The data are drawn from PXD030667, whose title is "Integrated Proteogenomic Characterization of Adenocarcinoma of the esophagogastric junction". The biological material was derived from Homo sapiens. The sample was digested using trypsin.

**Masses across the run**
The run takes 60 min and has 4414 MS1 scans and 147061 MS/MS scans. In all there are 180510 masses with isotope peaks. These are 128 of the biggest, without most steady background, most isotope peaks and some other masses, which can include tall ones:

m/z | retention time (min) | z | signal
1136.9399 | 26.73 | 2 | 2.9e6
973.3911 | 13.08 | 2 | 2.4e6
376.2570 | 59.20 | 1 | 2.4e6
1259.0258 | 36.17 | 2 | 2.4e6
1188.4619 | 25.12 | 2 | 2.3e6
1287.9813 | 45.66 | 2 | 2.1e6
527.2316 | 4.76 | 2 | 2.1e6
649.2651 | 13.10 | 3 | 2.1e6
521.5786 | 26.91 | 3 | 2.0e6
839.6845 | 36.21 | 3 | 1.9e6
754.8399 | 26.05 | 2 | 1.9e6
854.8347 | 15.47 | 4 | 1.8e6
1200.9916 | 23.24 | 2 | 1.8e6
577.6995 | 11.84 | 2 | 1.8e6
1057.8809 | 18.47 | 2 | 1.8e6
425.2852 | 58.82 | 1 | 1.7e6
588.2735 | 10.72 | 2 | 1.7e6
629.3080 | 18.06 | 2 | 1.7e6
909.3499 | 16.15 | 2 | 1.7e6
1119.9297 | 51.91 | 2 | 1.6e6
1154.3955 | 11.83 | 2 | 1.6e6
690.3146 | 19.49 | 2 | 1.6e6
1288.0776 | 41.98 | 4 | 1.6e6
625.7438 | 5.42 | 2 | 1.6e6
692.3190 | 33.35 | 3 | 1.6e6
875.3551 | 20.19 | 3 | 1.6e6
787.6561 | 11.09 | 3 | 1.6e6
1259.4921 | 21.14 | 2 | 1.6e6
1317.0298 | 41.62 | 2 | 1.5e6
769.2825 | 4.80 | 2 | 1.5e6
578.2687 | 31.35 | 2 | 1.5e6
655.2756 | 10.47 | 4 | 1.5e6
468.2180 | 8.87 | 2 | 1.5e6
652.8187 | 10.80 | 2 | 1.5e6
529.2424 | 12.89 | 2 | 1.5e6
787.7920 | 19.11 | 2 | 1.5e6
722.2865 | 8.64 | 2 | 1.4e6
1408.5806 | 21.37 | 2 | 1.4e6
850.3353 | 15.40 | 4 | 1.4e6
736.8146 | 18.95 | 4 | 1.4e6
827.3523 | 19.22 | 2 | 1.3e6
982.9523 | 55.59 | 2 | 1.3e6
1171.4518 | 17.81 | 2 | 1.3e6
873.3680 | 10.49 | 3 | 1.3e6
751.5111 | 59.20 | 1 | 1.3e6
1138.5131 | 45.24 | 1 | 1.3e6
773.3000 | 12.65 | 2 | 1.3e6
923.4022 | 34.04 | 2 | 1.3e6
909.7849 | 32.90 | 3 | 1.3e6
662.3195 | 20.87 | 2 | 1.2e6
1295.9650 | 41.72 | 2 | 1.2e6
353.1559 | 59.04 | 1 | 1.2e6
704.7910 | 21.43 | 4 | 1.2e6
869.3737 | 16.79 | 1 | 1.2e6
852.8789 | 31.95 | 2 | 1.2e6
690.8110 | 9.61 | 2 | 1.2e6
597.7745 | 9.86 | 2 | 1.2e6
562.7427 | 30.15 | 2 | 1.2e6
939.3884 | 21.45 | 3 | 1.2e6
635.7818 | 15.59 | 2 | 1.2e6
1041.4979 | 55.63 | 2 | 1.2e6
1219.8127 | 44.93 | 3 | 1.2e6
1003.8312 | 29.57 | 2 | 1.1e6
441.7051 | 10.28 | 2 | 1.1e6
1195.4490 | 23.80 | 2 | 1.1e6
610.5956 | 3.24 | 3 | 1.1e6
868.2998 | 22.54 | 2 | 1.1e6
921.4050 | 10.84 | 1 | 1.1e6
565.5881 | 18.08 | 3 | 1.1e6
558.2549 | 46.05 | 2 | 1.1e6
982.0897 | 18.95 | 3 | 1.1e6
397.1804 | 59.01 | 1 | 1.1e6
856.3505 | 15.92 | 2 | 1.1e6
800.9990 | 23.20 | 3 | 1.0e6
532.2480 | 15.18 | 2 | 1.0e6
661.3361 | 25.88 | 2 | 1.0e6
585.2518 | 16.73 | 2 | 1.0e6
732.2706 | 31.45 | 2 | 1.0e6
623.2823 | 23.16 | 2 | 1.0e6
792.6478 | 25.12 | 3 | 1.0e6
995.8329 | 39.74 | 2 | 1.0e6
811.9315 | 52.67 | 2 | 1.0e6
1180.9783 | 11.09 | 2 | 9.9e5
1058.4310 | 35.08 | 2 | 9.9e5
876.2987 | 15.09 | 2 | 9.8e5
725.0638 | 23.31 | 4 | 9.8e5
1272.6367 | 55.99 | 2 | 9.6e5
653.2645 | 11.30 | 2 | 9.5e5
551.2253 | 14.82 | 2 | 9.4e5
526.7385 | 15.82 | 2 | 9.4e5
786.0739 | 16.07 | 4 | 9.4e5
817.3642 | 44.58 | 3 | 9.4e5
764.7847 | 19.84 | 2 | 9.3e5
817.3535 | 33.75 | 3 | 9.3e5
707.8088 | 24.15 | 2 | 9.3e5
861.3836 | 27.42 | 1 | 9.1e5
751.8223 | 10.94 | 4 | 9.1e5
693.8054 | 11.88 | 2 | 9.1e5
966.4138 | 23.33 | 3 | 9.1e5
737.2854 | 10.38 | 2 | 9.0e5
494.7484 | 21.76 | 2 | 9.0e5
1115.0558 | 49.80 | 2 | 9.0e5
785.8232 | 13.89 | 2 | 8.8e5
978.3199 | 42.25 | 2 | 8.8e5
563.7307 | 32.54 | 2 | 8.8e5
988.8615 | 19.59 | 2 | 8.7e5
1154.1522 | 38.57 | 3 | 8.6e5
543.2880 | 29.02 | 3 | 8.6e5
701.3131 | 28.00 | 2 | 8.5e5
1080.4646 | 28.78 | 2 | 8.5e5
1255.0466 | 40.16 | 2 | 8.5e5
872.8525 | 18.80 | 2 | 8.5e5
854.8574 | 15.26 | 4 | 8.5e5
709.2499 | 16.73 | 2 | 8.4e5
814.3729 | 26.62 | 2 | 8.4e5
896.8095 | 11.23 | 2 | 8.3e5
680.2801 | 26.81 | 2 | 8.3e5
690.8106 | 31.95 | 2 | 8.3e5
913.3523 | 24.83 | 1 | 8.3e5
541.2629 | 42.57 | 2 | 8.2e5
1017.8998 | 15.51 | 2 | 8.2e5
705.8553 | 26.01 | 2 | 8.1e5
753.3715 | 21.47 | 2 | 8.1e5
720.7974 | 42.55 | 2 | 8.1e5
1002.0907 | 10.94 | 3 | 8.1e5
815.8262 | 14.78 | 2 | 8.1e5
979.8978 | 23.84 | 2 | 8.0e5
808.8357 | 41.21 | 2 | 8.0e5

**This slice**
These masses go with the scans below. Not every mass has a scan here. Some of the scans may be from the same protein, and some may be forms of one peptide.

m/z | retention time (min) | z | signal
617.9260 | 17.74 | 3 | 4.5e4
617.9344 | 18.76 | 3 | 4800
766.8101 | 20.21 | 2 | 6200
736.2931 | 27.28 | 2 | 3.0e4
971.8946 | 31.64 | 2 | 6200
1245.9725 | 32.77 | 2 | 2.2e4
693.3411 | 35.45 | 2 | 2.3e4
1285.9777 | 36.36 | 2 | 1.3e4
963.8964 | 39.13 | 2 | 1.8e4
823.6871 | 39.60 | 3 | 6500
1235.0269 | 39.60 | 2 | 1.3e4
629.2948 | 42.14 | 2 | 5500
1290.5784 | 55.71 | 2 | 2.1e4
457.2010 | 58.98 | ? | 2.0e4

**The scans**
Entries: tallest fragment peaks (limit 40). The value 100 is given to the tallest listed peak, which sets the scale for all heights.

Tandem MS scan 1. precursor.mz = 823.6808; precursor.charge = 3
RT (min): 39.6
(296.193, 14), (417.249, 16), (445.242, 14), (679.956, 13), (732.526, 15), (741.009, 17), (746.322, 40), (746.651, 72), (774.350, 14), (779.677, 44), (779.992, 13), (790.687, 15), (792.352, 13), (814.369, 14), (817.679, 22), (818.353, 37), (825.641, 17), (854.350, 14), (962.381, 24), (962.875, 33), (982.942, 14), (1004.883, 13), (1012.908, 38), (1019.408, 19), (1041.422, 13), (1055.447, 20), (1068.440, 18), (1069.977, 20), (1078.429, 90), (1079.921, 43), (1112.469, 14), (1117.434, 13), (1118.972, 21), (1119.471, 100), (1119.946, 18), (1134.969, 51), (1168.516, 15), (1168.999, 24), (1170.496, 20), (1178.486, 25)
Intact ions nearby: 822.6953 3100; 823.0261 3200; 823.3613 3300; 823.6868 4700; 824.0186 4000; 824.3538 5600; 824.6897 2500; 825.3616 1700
Proposed sequence: LSIMTSENHLNNS(+79.97)DKEVDEVD (strong)
From: Fermitin family homolog 2 (FERMT2, Q96AC1)
Peak assignments: b_3-H2O = 296.193; b_4 = 445.242; precursor-H2O 3+ = 817.679; y_14 2+ = 854.350; y_16 2+ = 962.381; y_16 2+ isotope = 962.875; y_17 2+ = 1012.908; b_19-H3PO4 2+ = 1069.977; y_18 2+ = 1078.429; b_19 2+ = 1118.972; y_19 2+ = 1134.969; b_20 2+ = 1168.516; y_20 2+ = 1178.486

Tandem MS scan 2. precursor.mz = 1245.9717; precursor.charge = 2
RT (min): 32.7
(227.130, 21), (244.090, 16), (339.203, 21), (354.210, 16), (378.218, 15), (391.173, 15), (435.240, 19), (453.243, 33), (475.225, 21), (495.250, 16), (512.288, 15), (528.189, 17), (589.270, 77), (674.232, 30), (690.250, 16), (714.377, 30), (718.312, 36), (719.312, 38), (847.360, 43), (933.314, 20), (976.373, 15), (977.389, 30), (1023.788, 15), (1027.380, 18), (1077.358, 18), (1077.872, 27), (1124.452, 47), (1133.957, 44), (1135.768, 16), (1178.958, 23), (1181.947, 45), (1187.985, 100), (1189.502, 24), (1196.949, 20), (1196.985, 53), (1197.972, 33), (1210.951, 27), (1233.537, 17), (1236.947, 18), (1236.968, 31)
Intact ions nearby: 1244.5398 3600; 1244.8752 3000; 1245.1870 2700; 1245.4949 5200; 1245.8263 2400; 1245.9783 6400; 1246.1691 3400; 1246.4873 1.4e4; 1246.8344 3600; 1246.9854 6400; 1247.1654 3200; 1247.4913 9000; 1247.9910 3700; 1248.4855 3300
Proposed sequence: AGPLGGSSY(+79.97)EEEEEEEEGGGGGER (weak); AGPLGGSS(+79.97)YEEEEEEEEGGGGGER (very weak); AGPLGGS(+79.97)SYEEEEEEEEGGGGGER (very weak)
Positional isomers that this scan does not fully resolve.
From: Nectin-1 (NECTIN1, Q15223)
Peak assignments, assuming the first: b_4 = 339.203; b_5-H2O = 378.218; b_6-H2O = 435.240; b_6 = 453.243; y_5 = 475.225; y_7 = 589.270; y_8 = 718.312; y_9 = 847.360; y_22 2+ = 1181.947; precursor-H3PO4 2+ = 1196.985; precursor-H2O 2+ = 1236.968

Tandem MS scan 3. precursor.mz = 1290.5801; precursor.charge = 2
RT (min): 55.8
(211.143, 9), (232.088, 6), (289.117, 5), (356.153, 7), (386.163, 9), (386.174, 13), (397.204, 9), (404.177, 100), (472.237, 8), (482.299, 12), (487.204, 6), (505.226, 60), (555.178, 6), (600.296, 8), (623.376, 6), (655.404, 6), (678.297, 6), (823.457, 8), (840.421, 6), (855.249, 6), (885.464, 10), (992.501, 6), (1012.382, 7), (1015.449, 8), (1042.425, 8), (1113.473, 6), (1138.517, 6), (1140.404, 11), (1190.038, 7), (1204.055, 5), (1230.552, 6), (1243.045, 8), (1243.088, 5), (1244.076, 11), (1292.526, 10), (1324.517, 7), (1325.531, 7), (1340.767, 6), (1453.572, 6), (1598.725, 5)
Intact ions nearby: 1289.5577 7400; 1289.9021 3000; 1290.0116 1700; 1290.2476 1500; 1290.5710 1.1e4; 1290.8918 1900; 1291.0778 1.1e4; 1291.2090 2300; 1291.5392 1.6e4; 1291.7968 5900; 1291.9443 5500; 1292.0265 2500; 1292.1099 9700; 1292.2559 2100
Proposed sequence: KLDDQS(+79.97)EDEALELEGPLITPGSGS (strong)
From: Fermitin family homolog 2 (FERMT2, Q96AC1)
Peak assignments: int. PL = 211.143; y_4-H2O = 289.117; y_5-H2O = 386.163; int. LEGP = 397.204; y_5 = 404.177; b_4 = 472.237; y_6 = 505.226; b_5 = 600.296; b_12-H3PO4 2+ = 678.297; y_10 = 885.464; b_9-H3PO4 = 1042.425; b_10-H3PO4 = 1113.473; b_9 = 1140.404; b_11 = 1324.517; b_11 isotope = 1325.531; b_12 = 1453.572

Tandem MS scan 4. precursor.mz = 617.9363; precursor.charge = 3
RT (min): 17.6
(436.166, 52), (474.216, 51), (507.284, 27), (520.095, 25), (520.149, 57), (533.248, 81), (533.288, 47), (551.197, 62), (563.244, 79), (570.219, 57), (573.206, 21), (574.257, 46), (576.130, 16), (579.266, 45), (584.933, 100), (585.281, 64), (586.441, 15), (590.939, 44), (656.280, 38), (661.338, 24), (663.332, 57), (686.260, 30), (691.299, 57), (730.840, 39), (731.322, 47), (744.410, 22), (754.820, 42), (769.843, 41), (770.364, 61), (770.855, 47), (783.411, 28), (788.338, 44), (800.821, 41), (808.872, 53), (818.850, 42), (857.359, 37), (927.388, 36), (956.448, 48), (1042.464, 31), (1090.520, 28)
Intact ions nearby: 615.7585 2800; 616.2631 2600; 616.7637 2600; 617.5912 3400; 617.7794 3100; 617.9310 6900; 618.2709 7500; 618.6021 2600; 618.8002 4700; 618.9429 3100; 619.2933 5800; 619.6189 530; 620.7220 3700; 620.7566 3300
Proposed sequence: SKEESSGT(+79.97)PAHQMNLR (weak); SKEES(+79.97)SGTPAHQMNLR (very weak); SKEESS(+79.97)GTPAHQMNLR (very weak)
Positional isomers that this scan does not fully resolve.
From: Fermitin family homolog 2 (FERMT2, Q96AC1)
Peak assignments, assuming the first: b_4 = 474.216; y_4 = 533.288; y_9 2+ = 574.257; precursor-H3PO4 3+ = 585.281; y_5 = 661.338; y_14-H3PO4 2+ = 769.843; b_8-H3PO4 = 788.338; y_14 2+ = 818.850; b_10-H3PO4 = 956.448

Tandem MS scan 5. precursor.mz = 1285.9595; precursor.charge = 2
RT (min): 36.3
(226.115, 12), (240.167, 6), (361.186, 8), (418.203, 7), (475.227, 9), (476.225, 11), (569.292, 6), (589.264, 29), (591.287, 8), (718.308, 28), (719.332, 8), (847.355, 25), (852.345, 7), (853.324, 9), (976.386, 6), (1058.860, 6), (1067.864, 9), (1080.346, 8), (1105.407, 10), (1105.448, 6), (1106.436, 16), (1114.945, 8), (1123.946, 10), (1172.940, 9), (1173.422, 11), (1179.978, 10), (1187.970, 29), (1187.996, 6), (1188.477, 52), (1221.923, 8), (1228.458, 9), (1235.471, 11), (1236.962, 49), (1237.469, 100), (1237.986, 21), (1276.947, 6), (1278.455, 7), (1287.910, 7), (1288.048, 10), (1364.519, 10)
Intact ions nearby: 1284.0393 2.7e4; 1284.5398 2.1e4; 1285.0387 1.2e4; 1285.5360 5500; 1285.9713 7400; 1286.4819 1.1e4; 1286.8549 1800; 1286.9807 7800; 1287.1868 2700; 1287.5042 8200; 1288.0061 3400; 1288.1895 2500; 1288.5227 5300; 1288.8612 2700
Proposed sequence: AGPLGGS(+79.97)S(+79.97)YEEEEEEEEGGGGGER (weak); AGPLGGSS(+79.97)Y(+79.97)EEEEEEEEGGGGGER (very weak); AGPLGGS(+79.97)SY(+79.97)EEEEEEEEGGGGGER (very weak)
Positional isomers that this scan does not fully resolve.
From: Nectin-1 (NECTIN1, Q15223)
Peak assignments, assuming the first: b_3 = 226.115; y_3 = 361.186; y_4 = 418.203; y_5 = 475.227; y_7 = 589.264; y_8 = 718.308; y_9 = 847.355; b_9-H3PO4 = 852.345; y_10 = 976.386; y_20-H3PO4 2+ = 1067.864; y_11 = 1105.448; y_22-H3PO4 2+ = 1172.940; y_21 2+ = 1173.422; y_22 2+ = 1221.923; precursor-H3PO4 2+ = 1236.962; precursor-H3PO4 2+ isotope = 1237.469; precursor-H2O 2+ = 1276.947

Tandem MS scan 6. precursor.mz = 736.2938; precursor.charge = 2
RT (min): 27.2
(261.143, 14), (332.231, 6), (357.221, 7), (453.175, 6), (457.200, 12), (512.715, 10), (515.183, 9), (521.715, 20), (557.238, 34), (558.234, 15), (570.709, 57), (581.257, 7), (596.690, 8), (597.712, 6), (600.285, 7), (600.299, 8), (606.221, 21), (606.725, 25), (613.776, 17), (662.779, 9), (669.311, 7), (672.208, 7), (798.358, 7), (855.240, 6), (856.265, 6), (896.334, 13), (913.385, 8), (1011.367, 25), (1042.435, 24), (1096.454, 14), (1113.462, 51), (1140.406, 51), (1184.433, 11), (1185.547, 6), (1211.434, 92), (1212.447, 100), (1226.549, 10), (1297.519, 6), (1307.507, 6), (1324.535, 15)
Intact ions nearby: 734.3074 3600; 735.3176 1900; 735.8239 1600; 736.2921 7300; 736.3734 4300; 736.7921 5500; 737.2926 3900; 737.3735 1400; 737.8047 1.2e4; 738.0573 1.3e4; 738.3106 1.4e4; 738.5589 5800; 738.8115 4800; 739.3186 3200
Compared with scan 3, this peptide measures about 1108.57 Da lighter. Shared peaks include that scan's b_5, b_9 and b_11.
Proposed sequence: KLDDQS(+79.97)EDEALE (very strong)
From: Fermitin family homolog 2 (FERMT2, Q96AC1)
Peak assignments: y_2 = 261.143; b_8-H3PO4 2+ = 457.200; b_9-H3PO4 2+ = 521.715; b_10-H3PO4 2+ = 557.238; y_5-H2O = 558.234; b_9 2+ = 570.709; b_10-NH3 2+ = 597.712; b_5 = 600.299; b_10 2+ = 606.221; b_10 2+ isotope = 606.725; b_11-H3PO4 2+ = 613.776; b_11 2+ = 662.779; b_6-H3PO4 = 669.311; b_7-H3PO4 = 798.358; b_7 = 896.334; b_8-H3PO4 = 913.385; b_8 = 1011.367; b_9-H3PO4 = 1042.435; b_10-H3PO4 = 1113.462; b_9 = 1140.406; b_10 = 1211.434; b_10 isotope = 1212.447; b_11-H3PO4 = 1226.549; b_11-NH3 = 1307.507; b_11 = 1324.535

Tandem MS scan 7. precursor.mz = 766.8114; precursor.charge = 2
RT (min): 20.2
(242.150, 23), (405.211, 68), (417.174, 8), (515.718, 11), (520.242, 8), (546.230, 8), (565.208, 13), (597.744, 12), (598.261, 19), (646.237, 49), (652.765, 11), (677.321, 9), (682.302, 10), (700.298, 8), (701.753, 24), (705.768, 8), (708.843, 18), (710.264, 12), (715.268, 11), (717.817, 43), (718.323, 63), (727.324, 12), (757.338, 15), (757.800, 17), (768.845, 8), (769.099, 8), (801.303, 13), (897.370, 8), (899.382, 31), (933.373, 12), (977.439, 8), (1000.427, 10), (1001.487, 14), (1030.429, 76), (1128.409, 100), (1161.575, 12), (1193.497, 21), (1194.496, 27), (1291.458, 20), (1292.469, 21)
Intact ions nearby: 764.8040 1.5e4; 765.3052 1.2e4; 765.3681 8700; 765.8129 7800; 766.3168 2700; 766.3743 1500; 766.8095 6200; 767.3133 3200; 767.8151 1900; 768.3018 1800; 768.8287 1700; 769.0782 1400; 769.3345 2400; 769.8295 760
Proposed sequence: LQYPDDS(+79.97)DDEKK (strong)
From: Nectin-1 (NECTIN1, Q15223)
Peak assignments: b_2 = 242.150; b_3 = 405.211; y_9-H3PO4 2+ = 515.718; y_10 2+ = 646.237; y_11-NH3 2+ = 701.753; y_11 2+ = 710.264; precursor-H3PO4 2+ = 717.817; precursor-H3PO4 2+ isotope = 718.323; precursor-H2O 2+ = 757.800; y_6 = 801.303; y_8-H3PO4 = 933.373; y_9-H3PO4 = 1030.429; y_9 = 1128.409; y_10-H3PO4 = 1193.497; y_10-H3PO4 isotope = 1194.496; y_10 = 1291.458; y_10 isotope = 1292.469

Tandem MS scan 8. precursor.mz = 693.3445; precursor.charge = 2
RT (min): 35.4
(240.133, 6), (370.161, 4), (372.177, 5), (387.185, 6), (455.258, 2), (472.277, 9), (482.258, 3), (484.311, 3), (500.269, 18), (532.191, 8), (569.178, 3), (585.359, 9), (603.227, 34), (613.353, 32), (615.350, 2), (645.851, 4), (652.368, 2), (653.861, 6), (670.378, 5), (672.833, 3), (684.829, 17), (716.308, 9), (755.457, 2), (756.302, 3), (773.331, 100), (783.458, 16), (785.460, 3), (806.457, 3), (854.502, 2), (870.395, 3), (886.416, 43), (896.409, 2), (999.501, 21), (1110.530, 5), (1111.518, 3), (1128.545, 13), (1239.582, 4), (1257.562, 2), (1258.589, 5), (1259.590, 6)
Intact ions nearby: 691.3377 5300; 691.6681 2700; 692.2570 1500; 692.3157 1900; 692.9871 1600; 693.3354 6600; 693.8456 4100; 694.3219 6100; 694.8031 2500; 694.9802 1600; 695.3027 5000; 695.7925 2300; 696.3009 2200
Proposed sequence: KEELIGIAY(+79.97)NR (very strong)
From: Fermitin family homolog 2 (FERMT2, Q96AC1)
Peak assignments: b_2-H2O = 240.133; b_3-NH3 = 370.161; int. EEL = 372.177; b_3 = 387.185; a_4 = 472.277; b_4-H2O = 482.258; b_4 = 500.269; y_3 = 532.191; a_5 = 585.359; y_4 = 603.227; b_5 = 613.353; b_6-H2O = 652.368; b_6 = 670.378; precursor-NH3 2+ = 684.829; y_5 = 716.308; y_6-NH3 = 756.302; y_6 = 773.331; b_7 = 783.458; b_8 = 854.502; y_7 = 886.416; y_8 = 999.501; y_9-H2O = 1110.530; y_9-NH3 = 1111.518; y_9 = 1128.545; y_10-H2O = 1239.582

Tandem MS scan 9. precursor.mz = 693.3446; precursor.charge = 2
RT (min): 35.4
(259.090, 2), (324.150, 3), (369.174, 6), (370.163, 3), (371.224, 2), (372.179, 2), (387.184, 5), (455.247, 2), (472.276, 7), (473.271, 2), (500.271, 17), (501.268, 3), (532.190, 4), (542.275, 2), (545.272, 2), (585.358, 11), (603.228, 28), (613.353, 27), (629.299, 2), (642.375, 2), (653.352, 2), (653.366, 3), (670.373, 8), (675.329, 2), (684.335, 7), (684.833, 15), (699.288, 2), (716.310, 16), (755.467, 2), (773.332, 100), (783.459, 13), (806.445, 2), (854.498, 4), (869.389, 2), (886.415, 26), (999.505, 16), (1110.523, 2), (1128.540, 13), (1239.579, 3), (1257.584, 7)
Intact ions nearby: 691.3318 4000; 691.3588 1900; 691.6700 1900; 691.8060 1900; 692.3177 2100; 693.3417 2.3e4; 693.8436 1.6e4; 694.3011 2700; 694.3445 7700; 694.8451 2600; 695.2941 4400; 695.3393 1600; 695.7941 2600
The same precursor as scan 8 and at about the same time. Recurring here: scan 8's b_8, y_3, y_4, y_5, y_6, y_7, y_8 and y_9.
Proposed sequence: KEELIGIAY(+79.97)NR (very strong)
From: Fermitin family homolog 2 (FERMT2, Q96AC1)
Peak assignments: int. EE = 259.090; b_3-H2O = 369.174; b_3-NH3 = 370.163; b_3 = 387.184; a_4 = 472.276; b_4 = 500.271; y_3 = 532.190; a_5 = 585.358; y_4 = 603.228; b_5 = 613.353; y_10 2+ = 629.299; b_6-NH3 = 653.352; b_6 = 670.373; precursor-H2O 2+ = 684.335; precursor-NH3 2+ = 684.833; y_5-NH3 = 699.288; y_5 = 716.310; a_7 = 755.467; y_6 = 773.332; b_7 = 783.459; b_8 = 854.498; y_7-NH3 = 869.389; y_7 = 886.415; y_8 = 999.505; y_9-H2O = 1110.523; y_9 = 1128.540; y_10-H2O = 1239.579; y_10 = 1257.584

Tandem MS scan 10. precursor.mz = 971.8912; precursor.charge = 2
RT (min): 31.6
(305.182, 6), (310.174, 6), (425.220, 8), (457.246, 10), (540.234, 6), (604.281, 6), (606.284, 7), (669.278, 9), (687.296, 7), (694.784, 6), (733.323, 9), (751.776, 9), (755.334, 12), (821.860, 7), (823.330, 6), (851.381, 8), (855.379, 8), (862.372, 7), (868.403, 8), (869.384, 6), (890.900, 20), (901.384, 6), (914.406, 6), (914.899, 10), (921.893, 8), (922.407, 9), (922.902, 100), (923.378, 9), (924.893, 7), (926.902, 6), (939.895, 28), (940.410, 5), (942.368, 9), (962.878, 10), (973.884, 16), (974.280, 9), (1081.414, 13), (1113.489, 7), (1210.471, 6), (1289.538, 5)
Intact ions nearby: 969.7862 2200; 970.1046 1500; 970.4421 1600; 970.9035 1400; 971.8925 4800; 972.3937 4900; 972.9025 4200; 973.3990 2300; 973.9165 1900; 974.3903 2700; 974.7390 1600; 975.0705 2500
Proposed sequence: AKDQNES(+79.97)LDEEM(+15.99)FYK (very strong)
From: Fermitin family homolog 2 (FERMT2, Q96AC1)
Peak assignments: y_2 = 310.174; b_4-H2O = 425.220; y_3 = 457.246; b_5-NH3 = 540.234; y_4 = 604.281; b_6-NH3 = 669.278; b_12-H3PO4 2+ = 694.784; y_5 = 733.323; b_7-H3PO4 = 755.334; y_13-H3PO4 2+ = 823.330; y_6 = 862.372; b_8-H3PO4 = 868.403; precursor-H3PO4 2+ = 922.902; precursor-CH4SO 2+ = 939.895; precursor-H2O 2+ = 962.878; b_9 = 1081.414; b_10 = 1210.471

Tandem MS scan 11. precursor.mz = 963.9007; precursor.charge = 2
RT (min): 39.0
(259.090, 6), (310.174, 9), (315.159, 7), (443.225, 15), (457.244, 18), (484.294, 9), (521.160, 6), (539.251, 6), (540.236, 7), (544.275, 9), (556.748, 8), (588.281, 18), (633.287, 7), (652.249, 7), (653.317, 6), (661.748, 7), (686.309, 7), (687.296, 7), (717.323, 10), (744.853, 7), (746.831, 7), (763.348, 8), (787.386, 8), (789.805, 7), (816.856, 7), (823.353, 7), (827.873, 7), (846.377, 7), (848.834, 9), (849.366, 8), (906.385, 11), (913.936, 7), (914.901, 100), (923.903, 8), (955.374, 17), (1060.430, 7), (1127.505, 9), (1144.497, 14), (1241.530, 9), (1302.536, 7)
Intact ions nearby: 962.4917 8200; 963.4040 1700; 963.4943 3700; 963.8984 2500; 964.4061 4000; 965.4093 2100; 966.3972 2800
Relative to scan 10, this peptide measures about 15.98 Da lighter. Shared peaks include scan 10's y_2 and y_3. Moved by the same mass: that scan's y_6 to 846.377.
Proposed sequence: AKDQNES(+79.97)LDEEMFYK (very strong)
From: Fermitin family homolog 2 (FERMT2, Q96AC1)
Peak assignments: int. EE = 259.090; y_2 = 310.174; b_4 = 443.225; y_3 = 457.244; b_5-H2O = 539.251; b_5-NH3 = 540.236; b_10-H3PO4 2+ = 556.748; y_4 = 588.281; b_11-NH3 2+ = 661.748; b_6 = 686.309; y_5 = 717.323; y_6 = 846.377; precursor-H3PO4 2+ = 914.901; precursor-NH3 2+ = 955.374; b_11-H3PO4 = 1241.530

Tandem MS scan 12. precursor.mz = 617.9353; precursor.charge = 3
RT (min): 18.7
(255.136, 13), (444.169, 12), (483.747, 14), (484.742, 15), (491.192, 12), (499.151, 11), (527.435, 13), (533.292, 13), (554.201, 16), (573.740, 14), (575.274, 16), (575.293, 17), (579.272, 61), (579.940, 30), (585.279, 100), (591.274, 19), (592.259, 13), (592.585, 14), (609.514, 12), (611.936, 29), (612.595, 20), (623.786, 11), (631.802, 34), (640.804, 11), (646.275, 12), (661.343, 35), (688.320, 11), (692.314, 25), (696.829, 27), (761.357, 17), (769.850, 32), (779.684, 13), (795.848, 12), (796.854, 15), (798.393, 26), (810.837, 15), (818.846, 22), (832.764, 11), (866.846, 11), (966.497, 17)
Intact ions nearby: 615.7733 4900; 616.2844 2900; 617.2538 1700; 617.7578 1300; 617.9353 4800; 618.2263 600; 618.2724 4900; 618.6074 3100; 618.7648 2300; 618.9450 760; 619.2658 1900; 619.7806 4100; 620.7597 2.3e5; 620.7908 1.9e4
Proposed sequence: SKEESSGT(+79.97)PAHQMNLR (weak); SKEESS(+79.97)GTPAHQMNLR (very weak); SKEES(+79.97)SGTPAHQMNLR (very weak)
Positional isomers that this scan does not fully resolve.
From: Fermitin family homolog 2 (FERMT2, Q96AC1)
Peak assignments, assuming the first: y_8 2+ = 483.747; y_4 = 533.292; precursor-H3PO4 3+ = 585.279; precursor-H2O 3+ = 611.936; y_12-H3PO4 2+ = 640.804; y_11 2+ = 646.275; y_5 = 661.343; y_14-H3PO4 2+ = 769.850; y_6 = 798.393; y_14 2+ = 818.846; y_8 = 966.497

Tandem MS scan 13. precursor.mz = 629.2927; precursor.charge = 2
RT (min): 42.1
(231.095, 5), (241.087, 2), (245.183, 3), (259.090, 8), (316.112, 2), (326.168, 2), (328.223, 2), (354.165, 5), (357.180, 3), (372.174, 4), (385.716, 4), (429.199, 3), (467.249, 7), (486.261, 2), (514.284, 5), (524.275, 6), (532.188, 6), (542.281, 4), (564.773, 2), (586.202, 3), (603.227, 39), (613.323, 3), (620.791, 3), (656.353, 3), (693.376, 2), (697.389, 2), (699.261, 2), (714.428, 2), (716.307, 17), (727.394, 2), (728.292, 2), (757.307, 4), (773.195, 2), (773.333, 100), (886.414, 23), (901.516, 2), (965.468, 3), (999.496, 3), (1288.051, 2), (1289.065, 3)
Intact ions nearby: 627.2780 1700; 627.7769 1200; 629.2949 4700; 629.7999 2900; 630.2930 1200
Compared with scan 8, the neutral mass is about 128.10 Da lighter. Shared peaks include scan 8's y_3, y_4, y_5, y_6, y_7 and y_8. Moved by the same mass: that scan's b_4 to 372.174 (b_3 here), b_6 to 542.281 (b_5 here).
Proposed sequence: EELIGIAY(+79.97)NR (very strong)
From: Fermitin family homolog 2 (FERMT2, Q96AC1)
Peak assignments: a_2 = 231.095; b_2 = 259.090; b_3-H2O = 354.165; b_3 = 372.174; b_4-H2O = 467.249; a_5 = 514.284; y_3 = 532.188; b_5 = 542.281; y_9 2+ = 564.773; y_4-NH3 = 586.202; y_4 = 603.227; y_5 = 716.307; y_6 = 773.333; y_7 = 886.414; y_8 = 999.496

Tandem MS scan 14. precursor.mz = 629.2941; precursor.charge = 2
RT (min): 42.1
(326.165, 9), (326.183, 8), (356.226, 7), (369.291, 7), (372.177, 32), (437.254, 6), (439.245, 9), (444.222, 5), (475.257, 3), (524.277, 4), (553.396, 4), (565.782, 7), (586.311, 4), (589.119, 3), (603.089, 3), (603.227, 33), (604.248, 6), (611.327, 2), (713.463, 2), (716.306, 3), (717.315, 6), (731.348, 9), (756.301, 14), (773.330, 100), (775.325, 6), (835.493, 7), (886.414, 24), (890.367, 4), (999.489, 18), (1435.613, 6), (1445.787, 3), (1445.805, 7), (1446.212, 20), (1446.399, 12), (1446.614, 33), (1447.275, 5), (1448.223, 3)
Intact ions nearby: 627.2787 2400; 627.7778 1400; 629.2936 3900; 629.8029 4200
The same precursor as scan 13 and at about the same time. The peaks in common include scan 13's b_3, y_4, y_5, y_6, y_7 and y_8.
Proposed sequence: EELIGIAY(+79.97)NR (very strong)
From: Fermitin family homolog 2 (FERMT2, Q96AC1)
Peak assignments: b_3 = 372.177; b_5-H2O = 524.277; y_4 = 603.227; y_5 = 716.306; y_6-NH3 = 756.301; y_6 = 773.330; y_7 = 886.414; y_8 = 999.489

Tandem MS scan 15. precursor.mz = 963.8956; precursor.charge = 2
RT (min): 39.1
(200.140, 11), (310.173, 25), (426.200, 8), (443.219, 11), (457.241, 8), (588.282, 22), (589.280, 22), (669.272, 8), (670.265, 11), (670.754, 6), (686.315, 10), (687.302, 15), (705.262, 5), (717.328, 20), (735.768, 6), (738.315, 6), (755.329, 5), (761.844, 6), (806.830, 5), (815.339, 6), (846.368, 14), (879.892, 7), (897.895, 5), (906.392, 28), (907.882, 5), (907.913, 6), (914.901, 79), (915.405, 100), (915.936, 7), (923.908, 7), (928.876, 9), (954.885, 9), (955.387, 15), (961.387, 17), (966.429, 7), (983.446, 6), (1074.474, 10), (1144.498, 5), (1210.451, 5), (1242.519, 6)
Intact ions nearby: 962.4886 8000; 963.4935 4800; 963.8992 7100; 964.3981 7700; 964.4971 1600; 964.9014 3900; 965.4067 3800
Same precursor as scan 11 and at about the same time. Recurring here: that scan's b_4, b_6, y_2, y_3, y_4, y_5 and y_6.
Proposed sequence: AKDQNES(+79.97)LDEEMFYK (very strong)
From: Fermitin family homolog 2 (FERMT2, Q96AC1)
Peak assignments: b_2 = 200.140; y_2 = 310.173; b_4-NH3 = 426.200; b_4 = 443.219; y_3 = 457.241; y_4 = 588.282; b_6-NH3 = 669.272; b_11 2+ = 670.265; b_6 = 686.315; y_5 = 717.328; b_12 2+ = 735.768; b_7-H3PO4 = 755.329; y_12 2+ = 806.830; y_13-H3PO4 2+ = 815.339; y_6 = 846.368; precursor-H3PO4 2+ = 914.901; precursor-H3PO4 2+ isotope = 915.405; precursor-H2O 2+ = 954.885; precursor-NH3 2+ = 955.387; y_7 = 961.387; b_9-H3PO4 = 983.446; y_8 = 1074.474; b_10 = 1210.451

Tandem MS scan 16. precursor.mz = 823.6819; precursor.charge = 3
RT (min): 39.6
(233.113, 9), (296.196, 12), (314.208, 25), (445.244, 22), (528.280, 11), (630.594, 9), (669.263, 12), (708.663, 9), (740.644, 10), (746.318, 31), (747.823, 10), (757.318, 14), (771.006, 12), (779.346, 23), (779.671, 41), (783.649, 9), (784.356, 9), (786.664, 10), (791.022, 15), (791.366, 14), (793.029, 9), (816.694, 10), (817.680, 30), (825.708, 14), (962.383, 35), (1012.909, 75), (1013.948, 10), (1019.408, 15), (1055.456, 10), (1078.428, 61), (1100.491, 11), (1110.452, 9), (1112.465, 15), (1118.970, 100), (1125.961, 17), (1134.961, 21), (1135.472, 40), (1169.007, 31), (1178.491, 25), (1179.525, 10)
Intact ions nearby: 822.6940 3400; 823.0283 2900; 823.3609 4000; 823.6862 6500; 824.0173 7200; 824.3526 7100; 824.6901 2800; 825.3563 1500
Same precursor as scan 1 and at about the same time. Shared peaks include scan 1's b_4, b_19 2+, y_16 2+, y_17 2+, y_18 2+, y_19 2+ and y_20 2+.
Proposed sequence: LSIMTSENHLNNS(+79.97)DKEVDEVD (strong)
From: Fermitin family homolog 2 (FERMT2, Q96AC1)
Peak assignments: y_2 = 233.113; b_3-H2O = 296.196; b_3 = 314.208; b_4 = 445.244; b_5-H2O = 528.280; precursor-H3PO4 3+ = 791.022; precursor-H2O 3+ = 817.680; y_16 2+ = 962.383; y_17 2+ = 1012.909; y_18 2+ = 1078.428; b_19-NH3 2+ = 1110.452; b_19 2+ = 1118.970; y_19-H2O 2+ = 1125.961; y_19 2+ = 1134.961; y_19 2+ isotope = 1135.472; y_20 2+ = 1178.491

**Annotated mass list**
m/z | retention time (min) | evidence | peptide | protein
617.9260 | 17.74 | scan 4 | SKEESSGT(+79.97)PAHQMNLR (site uncertain) | FERMT2
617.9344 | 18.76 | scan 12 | SKEESSGT(+79.97)PAHQMNLR (site uncertain) | FERMT2
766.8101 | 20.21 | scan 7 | LQYPDDS(+79.97)DDEKK | NECTIN1
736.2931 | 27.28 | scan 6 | KLDDQS(+79.97)EDEALE | FERMT2
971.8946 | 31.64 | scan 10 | AKDQNES(+79.97)LDEEM(+15.99)FYK | FERMT2
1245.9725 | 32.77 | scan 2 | AGPLGGSSY(+79.97)EEEEEEEEGGGGGER (site uncertain) | NECTIN1
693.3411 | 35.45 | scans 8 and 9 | KEELIGIAY(+79.97)NR | FERMT2
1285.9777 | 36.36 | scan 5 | AGPLGGS(+79.97)S(+79.97)YEEEEEEEEGGGGGER (site uncertain) | NECTIN1
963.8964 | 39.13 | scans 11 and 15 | AKDQNES(+79.97)LDEEMFYK | FERMT2
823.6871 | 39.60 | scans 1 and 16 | LSIMTSENHLNNS(+79.97)DKEVDEVD | FERMT2
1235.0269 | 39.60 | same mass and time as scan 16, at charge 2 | LSIMTSENHLNNS(+79.97)DKEVDEVD | FERMT2
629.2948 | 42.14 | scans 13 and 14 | EELIGIAY(+79.97)NR | FERMT2
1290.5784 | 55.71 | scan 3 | KLDDQS(+79.97)EDEALELEGPLITPGSGS | FERMT2
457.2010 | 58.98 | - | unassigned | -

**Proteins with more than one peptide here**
- Scans 1, 3, 4, 6, 8, 9, 10, 11, 12, 13, 14, 15 and 16: 7 peptides of Fermitin family homolog 2 (FERMT2, Q96AC1). These scans cover residues 154-177, 327-347, 409-424, 582-592 and 660-674 of its 680 residues.
- Scans 2, 5 and 7: 2 peptides of Nectin-1 (NECTIN1, Q15223). These scans cover residues 416-451 of its 517 residues.